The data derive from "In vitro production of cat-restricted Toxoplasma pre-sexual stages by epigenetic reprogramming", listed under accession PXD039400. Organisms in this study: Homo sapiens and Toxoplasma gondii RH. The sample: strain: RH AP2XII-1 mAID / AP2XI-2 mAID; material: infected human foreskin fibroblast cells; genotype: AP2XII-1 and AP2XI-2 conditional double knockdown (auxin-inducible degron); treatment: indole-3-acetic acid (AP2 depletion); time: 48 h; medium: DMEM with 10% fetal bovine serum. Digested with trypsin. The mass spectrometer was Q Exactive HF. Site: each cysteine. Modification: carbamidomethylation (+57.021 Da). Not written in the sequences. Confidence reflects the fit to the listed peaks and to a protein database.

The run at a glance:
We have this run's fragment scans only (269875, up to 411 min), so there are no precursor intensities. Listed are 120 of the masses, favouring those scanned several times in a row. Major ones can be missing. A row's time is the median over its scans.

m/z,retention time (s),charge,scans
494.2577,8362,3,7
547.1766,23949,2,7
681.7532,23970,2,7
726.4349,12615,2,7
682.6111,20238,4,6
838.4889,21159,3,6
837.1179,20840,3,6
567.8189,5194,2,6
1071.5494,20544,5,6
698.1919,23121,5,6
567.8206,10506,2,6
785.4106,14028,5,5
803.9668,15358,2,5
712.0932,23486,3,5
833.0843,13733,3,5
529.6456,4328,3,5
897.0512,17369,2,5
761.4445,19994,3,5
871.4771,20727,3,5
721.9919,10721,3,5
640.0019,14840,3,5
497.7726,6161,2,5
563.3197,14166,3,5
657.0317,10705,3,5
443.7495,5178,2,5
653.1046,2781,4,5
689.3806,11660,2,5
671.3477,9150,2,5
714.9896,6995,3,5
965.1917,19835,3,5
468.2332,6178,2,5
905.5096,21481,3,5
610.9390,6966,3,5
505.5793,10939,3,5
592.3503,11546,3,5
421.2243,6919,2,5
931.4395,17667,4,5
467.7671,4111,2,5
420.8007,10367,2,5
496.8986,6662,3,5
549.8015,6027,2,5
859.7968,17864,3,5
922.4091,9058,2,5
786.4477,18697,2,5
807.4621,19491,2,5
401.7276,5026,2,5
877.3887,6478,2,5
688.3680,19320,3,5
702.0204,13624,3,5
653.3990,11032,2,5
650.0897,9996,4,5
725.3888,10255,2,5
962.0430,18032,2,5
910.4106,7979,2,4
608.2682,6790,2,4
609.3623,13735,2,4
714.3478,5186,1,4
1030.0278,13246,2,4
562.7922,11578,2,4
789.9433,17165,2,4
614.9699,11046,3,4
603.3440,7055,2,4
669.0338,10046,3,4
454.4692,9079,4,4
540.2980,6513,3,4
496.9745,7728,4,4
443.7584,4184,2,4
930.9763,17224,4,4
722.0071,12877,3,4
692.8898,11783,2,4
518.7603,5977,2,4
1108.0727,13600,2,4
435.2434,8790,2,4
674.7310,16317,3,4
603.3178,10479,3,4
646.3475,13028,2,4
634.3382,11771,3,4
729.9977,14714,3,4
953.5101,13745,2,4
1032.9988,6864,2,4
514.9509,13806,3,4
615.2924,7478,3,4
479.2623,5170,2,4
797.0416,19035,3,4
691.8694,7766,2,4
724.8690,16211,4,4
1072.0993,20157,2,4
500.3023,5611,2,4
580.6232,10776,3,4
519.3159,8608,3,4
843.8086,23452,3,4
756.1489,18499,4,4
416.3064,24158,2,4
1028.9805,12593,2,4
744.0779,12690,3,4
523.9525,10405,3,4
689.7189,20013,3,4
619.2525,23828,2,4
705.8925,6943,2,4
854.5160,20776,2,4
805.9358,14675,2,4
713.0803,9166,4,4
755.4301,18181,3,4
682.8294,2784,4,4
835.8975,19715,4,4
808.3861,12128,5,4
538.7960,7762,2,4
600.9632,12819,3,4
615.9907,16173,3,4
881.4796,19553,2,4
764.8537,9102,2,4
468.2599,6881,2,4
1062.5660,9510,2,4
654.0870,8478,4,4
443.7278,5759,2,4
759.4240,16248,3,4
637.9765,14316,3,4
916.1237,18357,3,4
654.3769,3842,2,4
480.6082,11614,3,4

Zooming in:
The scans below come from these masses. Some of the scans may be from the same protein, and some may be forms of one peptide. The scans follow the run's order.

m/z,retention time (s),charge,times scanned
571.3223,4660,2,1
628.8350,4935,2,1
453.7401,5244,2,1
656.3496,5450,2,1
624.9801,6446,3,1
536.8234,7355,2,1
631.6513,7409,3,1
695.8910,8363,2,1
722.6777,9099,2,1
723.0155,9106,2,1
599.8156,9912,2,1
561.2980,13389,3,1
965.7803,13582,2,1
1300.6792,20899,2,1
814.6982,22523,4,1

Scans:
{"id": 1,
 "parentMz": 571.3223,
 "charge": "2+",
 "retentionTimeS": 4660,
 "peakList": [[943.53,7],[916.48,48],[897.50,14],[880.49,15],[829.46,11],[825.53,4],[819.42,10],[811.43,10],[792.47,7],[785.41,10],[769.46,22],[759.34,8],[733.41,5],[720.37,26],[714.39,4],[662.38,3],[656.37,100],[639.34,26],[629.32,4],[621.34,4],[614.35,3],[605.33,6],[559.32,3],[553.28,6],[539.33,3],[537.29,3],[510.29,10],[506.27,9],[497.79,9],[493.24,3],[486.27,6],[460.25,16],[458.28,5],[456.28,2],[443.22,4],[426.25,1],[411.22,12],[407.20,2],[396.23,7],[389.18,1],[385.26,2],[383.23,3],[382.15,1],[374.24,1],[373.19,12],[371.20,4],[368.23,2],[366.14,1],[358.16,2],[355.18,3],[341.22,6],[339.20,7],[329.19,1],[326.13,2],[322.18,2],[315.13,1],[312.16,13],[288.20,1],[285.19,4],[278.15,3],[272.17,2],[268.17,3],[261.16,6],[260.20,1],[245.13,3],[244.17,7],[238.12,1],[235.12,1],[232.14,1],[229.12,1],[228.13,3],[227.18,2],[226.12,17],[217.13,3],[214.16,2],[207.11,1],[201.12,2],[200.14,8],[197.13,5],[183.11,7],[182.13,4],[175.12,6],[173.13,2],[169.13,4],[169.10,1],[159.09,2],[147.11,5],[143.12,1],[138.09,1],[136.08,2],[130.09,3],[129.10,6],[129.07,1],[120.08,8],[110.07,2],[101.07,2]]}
Best hit: FPQIPVAQNK
Estimated confidence: firm
Explained peaks: immonium Q = 101.07, immonium F = 120.08, y1-H2O = 129.10, y1-NH3 = 130.09, y1 = 147.11, a2 = 217.13, b2 = 245.13, y2 = 261.16, PVA internal = 268.17, PQI internal = 339.20, b3-H2O = 355.18, y3-H2O = 371.20, b3 = 373.19, PVAQ internal = 396.23, a4 = 458.28, y4 = 460.25, b4 = 486.27, y9²⁺ = 497.79, y5 = 559.32, y6 = 656.37, y7 = 769.46, y8-NH3 = 880.49

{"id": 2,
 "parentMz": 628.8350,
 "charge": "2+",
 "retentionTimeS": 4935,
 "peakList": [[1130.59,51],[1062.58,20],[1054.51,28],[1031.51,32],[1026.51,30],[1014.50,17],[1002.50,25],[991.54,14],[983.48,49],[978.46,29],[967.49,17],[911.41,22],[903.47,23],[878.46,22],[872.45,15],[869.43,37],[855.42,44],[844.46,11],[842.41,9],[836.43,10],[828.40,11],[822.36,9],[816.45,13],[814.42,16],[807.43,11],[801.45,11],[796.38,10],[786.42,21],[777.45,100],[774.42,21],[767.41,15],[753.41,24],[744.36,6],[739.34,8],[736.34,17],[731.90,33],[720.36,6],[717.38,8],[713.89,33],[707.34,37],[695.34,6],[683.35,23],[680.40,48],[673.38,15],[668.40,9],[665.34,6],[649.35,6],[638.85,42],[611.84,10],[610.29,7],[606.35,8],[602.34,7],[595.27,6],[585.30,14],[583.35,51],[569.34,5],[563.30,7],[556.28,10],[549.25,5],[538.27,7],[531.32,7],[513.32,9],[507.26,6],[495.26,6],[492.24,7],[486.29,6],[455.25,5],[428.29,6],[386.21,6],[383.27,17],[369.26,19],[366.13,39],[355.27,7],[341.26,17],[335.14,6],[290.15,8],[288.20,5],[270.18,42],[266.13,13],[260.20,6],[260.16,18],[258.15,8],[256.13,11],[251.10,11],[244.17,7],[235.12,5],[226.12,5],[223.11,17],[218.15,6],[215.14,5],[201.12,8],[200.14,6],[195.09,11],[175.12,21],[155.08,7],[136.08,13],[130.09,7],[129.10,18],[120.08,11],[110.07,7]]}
Best hit: SYDIPPPPLEK at M+1
Estimated confidence: good
Explained peaks: y1-H2O = 129.10, y1-NH3 = 130.09, immonium Y = 136.08, a2 = 223.11, b2 = 251.10, y2-H2O = 258.15, b3 = 366.13, y4 = 486.29, y5 = 583.35, y6 = 680.40, y7 = 777.45

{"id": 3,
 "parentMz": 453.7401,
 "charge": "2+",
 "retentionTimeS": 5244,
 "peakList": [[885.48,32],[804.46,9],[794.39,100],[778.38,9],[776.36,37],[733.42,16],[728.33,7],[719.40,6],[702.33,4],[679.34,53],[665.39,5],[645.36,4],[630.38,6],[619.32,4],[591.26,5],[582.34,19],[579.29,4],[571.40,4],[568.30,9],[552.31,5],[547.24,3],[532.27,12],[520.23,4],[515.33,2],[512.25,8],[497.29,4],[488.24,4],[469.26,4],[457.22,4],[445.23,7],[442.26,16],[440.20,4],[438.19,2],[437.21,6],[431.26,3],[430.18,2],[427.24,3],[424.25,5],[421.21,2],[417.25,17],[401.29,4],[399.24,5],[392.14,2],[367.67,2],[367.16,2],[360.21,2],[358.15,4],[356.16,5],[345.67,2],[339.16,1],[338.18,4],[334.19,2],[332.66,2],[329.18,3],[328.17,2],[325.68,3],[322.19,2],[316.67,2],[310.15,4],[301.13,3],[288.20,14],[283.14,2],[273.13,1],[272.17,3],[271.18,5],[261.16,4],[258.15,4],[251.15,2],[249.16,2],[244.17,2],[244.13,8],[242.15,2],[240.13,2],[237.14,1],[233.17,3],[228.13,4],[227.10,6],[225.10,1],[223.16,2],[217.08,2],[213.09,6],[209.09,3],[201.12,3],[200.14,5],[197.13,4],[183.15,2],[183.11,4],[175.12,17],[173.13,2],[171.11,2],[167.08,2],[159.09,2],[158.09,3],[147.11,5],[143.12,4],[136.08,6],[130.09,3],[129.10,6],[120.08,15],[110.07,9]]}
Best hit: LNFDELR
Estimated confidence: good
Explained peaks: immonium F = 120.08, y1-NH3 = 158.09, y1 = 175.12, a2 = 200.14, b2 = 228.13, y2-NH3 = 271.18, y2 = 288.20, y3-H2O = 399.24, y3 = 417.25, p-NH3²⁺ = 445.23, y4 = 532.27, y5 = 679.34, y6-NH3 = 776.36

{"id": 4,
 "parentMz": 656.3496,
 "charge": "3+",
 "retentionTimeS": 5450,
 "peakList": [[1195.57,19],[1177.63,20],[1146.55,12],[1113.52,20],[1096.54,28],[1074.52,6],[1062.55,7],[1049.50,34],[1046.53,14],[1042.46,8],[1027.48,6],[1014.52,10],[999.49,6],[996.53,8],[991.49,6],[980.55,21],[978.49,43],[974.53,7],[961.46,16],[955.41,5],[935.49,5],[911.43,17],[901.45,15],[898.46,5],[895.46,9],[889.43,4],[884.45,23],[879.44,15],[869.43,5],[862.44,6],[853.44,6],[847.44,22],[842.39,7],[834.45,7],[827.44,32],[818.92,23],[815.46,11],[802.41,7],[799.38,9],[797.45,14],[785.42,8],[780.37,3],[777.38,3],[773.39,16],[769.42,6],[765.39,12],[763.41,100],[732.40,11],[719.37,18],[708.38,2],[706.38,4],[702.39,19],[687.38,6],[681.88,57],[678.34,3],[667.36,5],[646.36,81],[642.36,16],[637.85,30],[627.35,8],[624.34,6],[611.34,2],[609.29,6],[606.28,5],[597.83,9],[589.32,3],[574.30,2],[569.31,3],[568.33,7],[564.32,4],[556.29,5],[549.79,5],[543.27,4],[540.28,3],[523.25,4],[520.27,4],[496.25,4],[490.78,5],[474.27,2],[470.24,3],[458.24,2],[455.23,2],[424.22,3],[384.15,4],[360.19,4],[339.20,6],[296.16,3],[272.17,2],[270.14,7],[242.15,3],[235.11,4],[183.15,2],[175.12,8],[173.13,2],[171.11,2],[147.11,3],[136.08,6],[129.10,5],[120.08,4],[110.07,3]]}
Best hit: EALQYAPPGVRPPESLSR
Estimated confidence: firm
Explained peaks: immonium Y = 136.08, y1 = 175.12, y5²⁺ = 296.16, b4-H2O = 424.22, y11-NH3²⁺ = 589.32, y11²⁺ = 597.83, y12-NH3²⁺ = 637.85, y12²⁺ = 646.36, y13²⁺ = 681.88, y14²⁺ = 763.41, b7 = 773.39, y7 = 785.42, y15-NH3²⁺ = 818.92, y15²⁺ = 827.44, b16²⁺ = 853.44, y11-NH3 = 1177.63

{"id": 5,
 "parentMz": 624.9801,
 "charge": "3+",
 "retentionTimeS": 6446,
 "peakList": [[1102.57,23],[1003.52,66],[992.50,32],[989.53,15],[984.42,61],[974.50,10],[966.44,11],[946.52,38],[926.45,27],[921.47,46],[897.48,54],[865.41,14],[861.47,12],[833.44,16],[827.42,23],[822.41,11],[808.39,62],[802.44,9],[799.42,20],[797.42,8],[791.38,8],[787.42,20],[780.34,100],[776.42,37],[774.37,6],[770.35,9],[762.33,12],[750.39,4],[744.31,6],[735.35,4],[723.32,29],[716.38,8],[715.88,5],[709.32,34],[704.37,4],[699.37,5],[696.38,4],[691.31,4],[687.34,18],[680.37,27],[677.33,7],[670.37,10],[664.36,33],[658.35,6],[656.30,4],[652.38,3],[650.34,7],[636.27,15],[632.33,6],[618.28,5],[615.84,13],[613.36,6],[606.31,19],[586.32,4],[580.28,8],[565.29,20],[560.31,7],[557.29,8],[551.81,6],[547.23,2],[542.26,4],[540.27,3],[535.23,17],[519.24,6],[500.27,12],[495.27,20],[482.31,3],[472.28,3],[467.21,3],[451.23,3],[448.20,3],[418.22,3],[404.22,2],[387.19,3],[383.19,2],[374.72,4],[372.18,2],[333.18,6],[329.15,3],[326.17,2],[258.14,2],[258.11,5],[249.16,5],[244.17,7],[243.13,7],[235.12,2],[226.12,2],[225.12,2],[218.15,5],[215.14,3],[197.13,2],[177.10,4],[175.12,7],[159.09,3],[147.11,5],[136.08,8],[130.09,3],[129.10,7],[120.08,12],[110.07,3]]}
Best hit: YIKEEILGFGSTSDDAK
Estimated confidence: firm
Explained peaks: immonium F = 120.08, y1-H2O = 129.10, y1-NH3 = 130.09, immonium Y = 136.08, y1 = 147.11, y2 = 218.15, a2 = 249.16, y3 = 333.18, EEI internal = 372.18, KEE internal = 387.19, y4 = 448.20, IKEE internal = 500.27, y5 = 535.23, y6-H2O = 618.28, y6 = 636.27, b13-H2O²⁺ = 704.37, y7 = 723.32, y8-H2O = 762.33, b6 = 776.42, y8 = 780.34, b8 = 946.52, y10 = 984.42

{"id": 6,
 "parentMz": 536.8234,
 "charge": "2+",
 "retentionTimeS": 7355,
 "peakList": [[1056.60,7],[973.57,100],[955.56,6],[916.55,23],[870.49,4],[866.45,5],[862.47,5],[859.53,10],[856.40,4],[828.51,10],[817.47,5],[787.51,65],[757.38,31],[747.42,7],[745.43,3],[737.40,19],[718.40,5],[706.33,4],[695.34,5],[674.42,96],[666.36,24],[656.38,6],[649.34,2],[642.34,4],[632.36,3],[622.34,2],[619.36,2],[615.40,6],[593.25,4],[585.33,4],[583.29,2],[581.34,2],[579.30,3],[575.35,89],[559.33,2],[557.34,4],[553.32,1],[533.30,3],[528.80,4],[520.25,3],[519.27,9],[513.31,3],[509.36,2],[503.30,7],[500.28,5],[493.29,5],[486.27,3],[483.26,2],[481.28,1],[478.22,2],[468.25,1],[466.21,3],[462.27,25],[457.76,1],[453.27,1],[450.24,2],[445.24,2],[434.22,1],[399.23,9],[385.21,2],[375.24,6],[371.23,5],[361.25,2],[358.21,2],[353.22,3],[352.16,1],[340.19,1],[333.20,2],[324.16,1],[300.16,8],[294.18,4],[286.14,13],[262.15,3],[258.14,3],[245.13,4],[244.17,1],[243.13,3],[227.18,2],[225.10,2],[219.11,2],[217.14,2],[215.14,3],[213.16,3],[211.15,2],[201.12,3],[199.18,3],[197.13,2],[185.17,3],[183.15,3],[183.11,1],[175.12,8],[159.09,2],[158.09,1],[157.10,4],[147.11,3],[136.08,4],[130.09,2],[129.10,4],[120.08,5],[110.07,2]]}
Best hit: VGELVLSLSR
Estimated confidence: firm
Explained peaks: a2 = 129.10, b2 = 157.10, y1-NH3 = 158.09, y1 = 175.12, LS-H2O internal = 183.11, LV-CO internal = 185.17, LS internal = 201.12, LV internal = 213.16, EL-CO internal = 215.14, EL internal = 243.13, y2-NH3 = 245.13, a3 = 258.14, y2 = 262.15, b3 = 286.14, GEL internal = 300.16, y3-NH3 = 358.21, y3 = 375.24, b4 = 399.23, y4-NH3 = 445.24, y4 = 462.27, y5-H2O = 557.34, y5 = 575.35, y6 = 674.42, y7 = 787.51, y8 = 916.55, y9-H2O = 955.56, y9 = 973.57
Likely also present: KLEAAEDIAYQLSR, charge 3, m/z 536.29; its peaks: b3 = 371.23, y4 = 503.30, b5 = 513.31, y5 = 666.36, y6 = 737.40, b7 = 757.38

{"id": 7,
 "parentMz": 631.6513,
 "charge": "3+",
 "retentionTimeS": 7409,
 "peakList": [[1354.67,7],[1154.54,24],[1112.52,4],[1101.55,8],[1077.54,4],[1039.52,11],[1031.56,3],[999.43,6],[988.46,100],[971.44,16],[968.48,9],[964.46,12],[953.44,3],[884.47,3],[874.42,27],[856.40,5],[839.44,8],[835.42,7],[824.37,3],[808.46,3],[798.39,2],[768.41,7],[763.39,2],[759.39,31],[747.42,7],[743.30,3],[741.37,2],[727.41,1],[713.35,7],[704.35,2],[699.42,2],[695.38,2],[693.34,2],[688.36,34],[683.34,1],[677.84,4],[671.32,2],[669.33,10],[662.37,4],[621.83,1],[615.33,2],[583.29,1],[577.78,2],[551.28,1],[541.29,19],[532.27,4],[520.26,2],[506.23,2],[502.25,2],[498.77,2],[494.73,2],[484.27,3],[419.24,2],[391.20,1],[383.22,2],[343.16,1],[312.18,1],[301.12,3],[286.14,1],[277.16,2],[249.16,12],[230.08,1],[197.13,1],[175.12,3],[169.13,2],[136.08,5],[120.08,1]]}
Best hit: N(deam)GVPVATVDAEAVHLEDR
Estimated confidence: good
Explained peaks: y1 = 175.12, VDA internal = 286.14, y9²⁺ = 520.26, y4 = 532.27, y10²⁺ = 577.78, y5 = 669.33, y12²⁺ = 677.84, y13-H2O²⁺ = 704.35, y13²⁺ = 713.35, y6 = 768.41, y7 = 839.44, y8 = 968.48, y9 = 1039.52, y10 = 1154.54, y12 = 1354.67

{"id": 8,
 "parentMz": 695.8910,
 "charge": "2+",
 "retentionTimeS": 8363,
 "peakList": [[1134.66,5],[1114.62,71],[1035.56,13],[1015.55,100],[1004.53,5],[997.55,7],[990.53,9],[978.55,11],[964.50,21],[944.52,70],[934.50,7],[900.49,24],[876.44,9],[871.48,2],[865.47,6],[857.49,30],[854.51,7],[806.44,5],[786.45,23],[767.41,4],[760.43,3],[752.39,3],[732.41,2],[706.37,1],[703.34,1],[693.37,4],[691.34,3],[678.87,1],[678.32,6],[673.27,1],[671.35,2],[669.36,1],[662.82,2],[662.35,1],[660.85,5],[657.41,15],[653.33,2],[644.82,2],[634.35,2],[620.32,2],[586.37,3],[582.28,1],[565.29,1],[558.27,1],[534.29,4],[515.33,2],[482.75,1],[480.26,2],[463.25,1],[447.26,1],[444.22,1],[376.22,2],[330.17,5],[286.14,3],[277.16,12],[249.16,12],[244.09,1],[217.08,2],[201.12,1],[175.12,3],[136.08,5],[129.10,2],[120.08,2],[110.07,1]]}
Best hit: YLVASAEAANILR
Estimated confidence: firm
Explained peaks: immonium Y = 136.08, y1 = 175.12, a2 = 249.16, b2 = 277.16, b3 = 376.22, b4 = 447.26, y4 = 515.33, y5 = 586.37, y6 = 657.41, y7 = 786.45, y8 = 857.49, b9 = 876.44, y9 = 944.52, y10-H2O = 997.55, y10 = 1015.55, y11 = 1114.62
Likely also present: DGALTQLNVAFSR, charge 2, m/z 696.37; its peaks: b3 = 244.09, y4 = 480.26, y6 = 693.37, y9 = 1035.56

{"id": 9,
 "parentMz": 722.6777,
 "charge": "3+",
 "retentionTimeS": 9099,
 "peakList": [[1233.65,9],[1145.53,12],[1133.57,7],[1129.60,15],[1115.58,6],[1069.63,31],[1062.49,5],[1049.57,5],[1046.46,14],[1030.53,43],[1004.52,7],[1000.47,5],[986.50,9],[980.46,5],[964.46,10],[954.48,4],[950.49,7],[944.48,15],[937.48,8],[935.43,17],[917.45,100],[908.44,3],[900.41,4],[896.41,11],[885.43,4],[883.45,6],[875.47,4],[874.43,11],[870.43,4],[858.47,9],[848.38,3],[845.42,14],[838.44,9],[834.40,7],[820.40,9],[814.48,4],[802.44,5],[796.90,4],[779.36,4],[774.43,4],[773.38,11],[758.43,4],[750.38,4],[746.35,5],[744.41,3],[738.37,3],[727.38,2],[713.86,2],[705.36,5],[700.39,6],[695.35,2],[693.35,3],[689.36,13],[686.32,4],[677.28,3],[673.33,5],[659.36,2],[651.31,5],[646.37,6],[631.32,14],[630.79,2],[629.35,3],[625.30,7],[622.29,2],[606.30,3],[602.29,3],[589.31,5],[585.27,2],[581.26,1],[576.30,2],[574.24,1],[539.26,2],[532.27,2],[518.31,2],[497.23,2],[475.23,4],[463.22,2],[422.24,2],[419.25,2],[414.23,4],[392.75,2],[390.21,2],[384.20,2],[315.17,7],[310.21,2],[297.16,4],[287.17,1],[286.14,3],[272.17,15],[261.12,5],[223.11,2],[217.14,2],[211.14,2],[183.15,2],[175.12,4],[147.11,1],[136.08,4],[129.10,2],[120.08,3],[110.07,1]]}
Best hit: FVHFEGMSPEETQQVMLR at M+1
Estimated confidence: good
Explained peaks: immonium H = 110.07, immonium F = 120.08, y1 = 175.12, b3 = 384.20, y3 = 419.25, y4 = 518.31, b10²⁺ = 581.26, y5-NH3 = 629.35, y5 = 646.37, y6 = 774.43, b7 = 848.38, y7 = 875.47, y8-H2O = 986.50, y17-H2O²⁺ = 1000.47, y8 = 1004.52, y9 = 1133.57

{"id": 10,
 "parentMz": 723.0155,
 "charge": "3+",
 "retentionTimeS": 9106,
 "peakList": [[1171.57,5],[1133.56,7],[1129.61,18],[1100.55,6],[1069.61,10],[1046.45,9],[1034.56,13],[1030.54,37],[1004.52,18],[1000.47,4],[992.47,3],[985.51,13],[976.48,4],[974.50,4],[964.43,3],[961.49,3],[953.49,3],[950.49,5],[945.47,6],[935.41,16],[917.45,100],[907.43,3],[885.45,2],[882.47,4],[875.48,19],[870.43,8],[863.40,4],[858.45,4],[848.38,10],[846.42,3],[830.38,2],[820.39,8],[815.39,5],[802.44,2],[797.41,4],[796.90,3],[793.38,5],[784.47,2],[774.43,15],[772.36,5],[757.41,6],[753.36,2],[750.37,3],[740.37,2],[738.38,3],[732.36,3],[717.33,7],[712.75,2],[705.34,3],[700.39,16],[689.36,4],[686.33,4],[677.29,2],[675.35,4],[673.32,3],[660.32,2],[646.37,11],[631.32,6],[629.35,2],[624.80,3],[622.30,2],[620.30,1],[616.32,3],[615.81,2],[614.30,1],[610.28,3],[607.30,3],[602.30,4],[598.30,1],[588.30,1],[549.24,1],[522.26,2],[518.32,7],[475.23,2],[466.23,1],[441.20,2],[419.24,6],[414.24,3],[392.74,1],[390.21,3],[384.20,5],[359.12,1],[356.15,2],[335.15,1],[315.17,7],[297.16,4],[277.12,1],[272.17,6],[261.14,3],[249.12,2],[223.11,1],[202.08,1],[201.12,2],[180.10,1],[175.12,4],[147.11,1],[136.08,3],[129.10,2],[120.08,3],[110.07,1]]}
Best hit: FVHFEGMSPEETQQVMLR at M+2
Estimated confidence: firm
Explained peaks: immonium H = 110.07, immonium F = 120.08, y1 = 175.12, PEE internal = 356.15, b3 = 384.20, y3 = 419.24, y4 = 518.32, y10-NH3²⁺ = 607.30, y10²⁺ = 615.81, y5-NH3 = 629.35, y5 = 646.37, b5 = 660.32, y17³⁺ = 673.32, b6 = 717.33, y13²⁺ = 753.36, y6-NH3 = 757.41, y6 = 774.43, b7 = 848.38, y7-NH3 = 858.45, y7 = 875.48, b8 = 935.41, y17-H2O²⁺ = 1000.47, y8 = 1004.52, y9 = 1133.56

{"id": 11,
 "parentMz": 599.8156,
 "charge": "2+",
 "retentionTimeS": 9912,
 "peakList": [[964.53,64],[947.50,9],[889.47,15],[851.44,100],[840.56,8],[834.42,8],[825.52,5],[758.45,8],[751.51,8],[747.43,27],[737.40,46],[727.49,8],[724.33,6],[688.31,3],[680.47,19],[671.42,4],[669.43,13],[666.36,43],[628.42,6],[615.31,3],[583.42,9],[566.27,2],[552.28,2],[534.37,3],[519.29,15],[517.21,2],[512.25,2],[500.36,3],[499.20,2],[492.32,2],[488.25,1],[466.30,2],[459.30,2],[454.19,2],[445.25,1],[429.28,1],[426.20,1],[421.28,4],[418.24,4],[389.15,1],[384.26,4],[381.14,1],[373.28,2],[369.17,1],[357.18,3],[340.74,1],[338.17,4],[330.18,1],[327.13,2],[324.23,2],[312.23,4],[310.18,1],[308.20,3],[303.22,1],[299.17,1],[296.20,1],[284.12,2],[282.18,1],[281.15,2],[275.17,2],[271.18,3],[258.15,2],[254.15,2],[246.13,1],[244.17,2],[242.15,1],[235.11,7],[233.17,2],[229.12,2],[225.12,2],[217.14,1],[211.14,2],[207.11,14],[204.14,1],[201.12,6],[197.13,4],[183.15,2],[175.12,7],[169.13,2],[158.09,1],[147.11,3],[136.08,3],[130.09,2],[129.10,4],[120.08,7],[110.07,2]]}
Best hit: SFLNAFTSGVR
Estimated confidence: firm
Explained peaks: immonium F = 120.08, y1-NH3 = 158.09, y1 = 175.12, a2 = 207.11, b2 = 235.11, LNA internal = 299.17, b3-H2O = 330.18, y4 = 418.24, y5 = 519.29, y6 = 666.36, y7 = 737.40, y8-NH3 = 834.42, y8 = 851.44, y9-NH3 = 947.50, y9 = 964.53
Likely also present: DIQCLDSPDAPPILLK, charge 3, m/z 598.98; its peaks: y1 = 147.11, b2 = 229.12, b3 = 357.18, y3 = 373.28, b4 = 517.21, y5 = 583.42, y6 = 680.47, y7 = 751.51

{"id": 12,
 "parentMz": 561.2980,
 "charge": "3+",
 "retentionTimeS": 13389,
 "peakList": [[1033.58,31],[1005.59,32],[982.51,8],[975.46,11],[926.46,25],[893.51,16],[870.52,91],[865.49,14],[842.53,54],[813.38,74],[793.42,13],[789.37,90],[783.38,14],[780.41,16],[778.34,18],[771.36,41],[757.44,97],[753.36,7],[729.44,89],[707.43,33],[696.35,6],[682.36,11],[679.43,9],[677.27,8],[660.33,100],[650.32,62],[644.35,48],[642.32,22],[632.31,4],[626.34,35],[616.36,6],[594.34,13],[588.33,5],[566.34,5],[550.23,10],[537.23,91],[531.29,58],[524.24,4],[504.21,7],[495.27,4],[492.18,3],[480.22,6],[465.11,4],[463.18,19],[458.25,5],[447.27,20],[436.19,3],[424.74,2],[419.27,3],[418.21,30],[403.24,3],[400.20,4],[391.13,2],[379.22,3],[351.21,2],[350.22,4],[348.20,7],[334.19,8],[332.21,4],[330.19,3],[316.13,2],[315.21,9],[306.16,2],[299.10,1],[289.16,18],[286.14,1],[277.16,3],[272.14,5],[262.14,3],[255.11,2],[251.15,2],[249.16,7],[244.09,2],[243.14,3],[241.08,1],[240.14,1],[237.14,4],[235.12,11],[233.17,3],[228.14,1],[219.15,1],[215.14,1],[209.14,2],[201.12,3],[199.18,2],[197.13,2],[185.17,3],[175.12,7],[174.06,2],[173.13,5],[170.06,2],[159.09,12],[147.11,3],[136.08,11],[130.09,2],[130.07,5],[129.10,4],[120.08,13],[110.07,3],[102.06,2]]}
Best hit: LPHVLFWEELENR
Estimated confidence: firm
Explained peaks: immonium E = 102.06, immonium H = 110.07, immonium F = 120.08, immonium W = 159.09, y1 = 175.12, y2-NH3 = 272.14, y2 = 289.16, b3-H2O = 330.19, PHV internal = 334.19, b3 = 348.20, HVL internal = 350.22, y3-H2O = 400.20, y3 = 418.21, b4 = 447.27, y4 = 531.29, PHVLF internal = 594.34, y5-H2O = 642.32, y5 = 660.33, a6 = 679.43, b6 = 707.43, y6-H2O = 771.36, y6 = 789.37, b7 = 893.51, y7 = 975.46

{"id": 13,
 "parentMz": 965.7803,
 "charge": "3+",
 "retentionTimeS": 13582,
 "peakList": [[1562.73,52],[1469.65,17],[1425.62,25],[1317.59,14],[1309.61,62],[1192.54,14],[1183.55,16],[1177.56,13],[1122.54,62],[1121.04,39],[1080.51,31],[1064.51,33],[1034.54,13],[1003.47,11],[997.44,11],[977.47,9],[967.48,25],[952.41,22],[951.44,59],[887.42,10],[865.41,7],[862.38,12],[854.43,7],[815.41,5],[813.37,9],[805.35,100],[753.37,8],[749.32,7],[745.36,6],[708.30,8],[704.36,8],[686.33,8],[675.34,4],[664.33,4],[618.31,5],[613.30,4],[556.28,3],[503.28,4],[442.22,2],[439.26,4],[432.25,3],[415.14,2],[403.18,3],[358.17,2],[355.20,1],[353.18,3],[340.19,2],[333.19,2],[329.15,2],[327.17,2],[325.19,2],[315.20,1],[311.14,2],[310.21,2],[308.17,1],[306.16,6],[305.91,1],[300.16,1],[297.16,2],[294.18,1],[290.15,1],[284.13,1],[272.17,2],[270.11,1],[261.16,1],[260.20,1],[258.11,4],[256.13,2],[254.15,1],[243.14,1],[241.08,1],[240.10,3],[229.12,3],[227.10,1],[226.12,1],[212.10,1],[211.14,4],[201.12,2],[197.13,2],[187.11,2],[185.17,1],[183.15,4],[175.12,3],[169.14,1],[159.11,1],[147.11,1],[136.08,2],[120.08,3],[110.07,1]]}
Best hit: SVSVSPHASSLAMDVGDMGLFPGETDMR at M+2
Estimated confidence: good
Explained peaks: immonium H = 110.07, immonium F = 120.08, a2 = 159.11, y1 = 175.12, b2 = 187.11, b3-H2O = 256.13, y2 = 306.16, b4-H2O = 355.20, y7²⁺ = 403.18, y6 = 708.30, y7 = 805.35, b11-H2O = 1034.54, y13 = 1425.62

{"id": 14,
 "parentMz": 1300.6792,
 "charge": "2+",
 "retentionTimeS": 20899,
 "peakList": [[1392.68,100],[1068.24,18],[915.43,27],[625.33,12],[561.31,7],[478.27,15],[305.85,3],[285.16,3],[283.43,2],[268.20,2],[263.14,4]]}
Best hit: VYLGQVVSTFLPAGGEDQLFPFSK at M+1
Estimated confidence: tentative
Explained peaks: b2 = 263.14, GQV internal = 285.16, y4 = 478.27, b5 = 561.31, y5 = 625.33, y13 = 1392.68

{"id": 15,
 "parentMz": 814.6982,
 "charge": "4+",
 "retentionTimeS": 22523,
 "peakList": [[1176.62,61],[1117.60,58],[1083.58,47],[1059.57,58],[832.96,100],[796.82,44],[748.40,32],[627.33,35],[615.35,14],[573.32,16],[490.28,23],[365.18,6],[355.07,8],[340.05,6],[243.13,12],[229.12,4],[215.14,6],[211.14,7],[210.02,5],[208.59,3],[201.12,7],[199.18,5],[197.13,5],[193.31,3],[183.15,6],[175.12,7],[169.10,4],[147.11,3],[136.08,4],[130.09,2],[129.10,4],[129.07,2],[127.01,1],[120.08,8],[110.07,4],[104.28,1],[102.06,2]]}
Best hit: LEAPLLIDINGAEEIGLLGAHGFATLHPFAR
Estimated confidence: tentative
Explained peaks: immonium E = 102.06, immonium H = 110.07, immonium F = 120.08, GA internal = 129.07, AP internal = 169.10, y1 = 175.12, PL-CO internal = 183.15, ID-CO internal = 201.12, PL internal = 211.14, a2 = 215.14, ID internal = 229.12, b2 = 243.13, y4 = 490.28, y5 = 627.33, y16²⁺ = 832.96, y9 = 1059.57

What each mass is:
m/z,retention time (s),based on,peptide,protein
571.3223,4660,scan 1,FPQIPVAQNK,"Peptidase, M28 family protein (A0A7J6K1X3)"
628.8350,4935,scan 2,SYDIPPPPLEK at M+1,Phosphoglycerate mutase (A0A125YK30)
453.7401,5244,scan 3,LNFDELR,-
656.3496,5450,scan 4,EALQYAPPGVRPPESLSR,"Peptidase, M28 family protein (A0A7J6K1X3)"
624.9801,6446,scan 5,YIKEEILGFGSTSDDAK,"Peptidase, M28 family protein (A0A7J6K1X3)"
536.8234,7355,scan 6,VGELVLSLSR,"Peptidase, M28 family protein (A0A7J6K1X3)"
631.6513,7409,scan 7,N(deam)GVPVATVDAEAVHLEDR,"Peptidase, M28 family protein (A0A7J6K1X3)"
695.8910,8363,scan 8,YLVASAEAANILR,"Peptidase, M28 family protein (A0A7J6K1X3)"
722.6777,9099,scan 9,FVHFEGMSPEETQQVMLR at M+1,"Peptidase, M28 family protein (A0A7J6K1X3)"
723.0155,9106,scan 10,FVHFEGMSPEETQQVMLR at M+2,"Peptidase, M28 family protein (A0A7J6K1X3)"
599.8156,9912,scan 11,SFLNAFTSGVR,"Peptidase, M28 family protein (A0A7J6K1X3)"
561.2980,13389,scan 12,LPHVLFWEELENR,"Peptidase, M28 family protein (A0A7J6K1X3)"
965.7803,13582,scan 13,SVSVSPHASSLAMDVGDMGLFPGETDMR at M+2,"Peptidase, M28 family protein (A0A7J6K1X3)"
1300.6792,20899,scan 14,VYLGQVVSTFLPAGGEDQLFPFSK at M+1 (uncertain),"Peptidase, M28 family protein (A0A7J6K1X3), if the peptide is right"
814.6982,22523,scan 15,LEAPLLIDINGAEEIGLLGAHGFATLHPFAR (uncertain),"Peptidase, M28 family protein (A0A7J6K1X3), if the peptide is right"

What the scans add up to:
- Scans 1, 4, 5, 6, 7, 8, 9, 10, 11, 12 and 13: 10 peptides of Peptidase, M28 family protein (TGRH88_045480, A0A7J6K1X3, Toxoplasma gondii). These scans cover residues 92-102, 120-136, 281-298, 385-397, 601-628, 669-678, 1126-1143, 1277-1304 and 1509-1521 of its 1555 residues. Scans 14 and 15 may belong here too.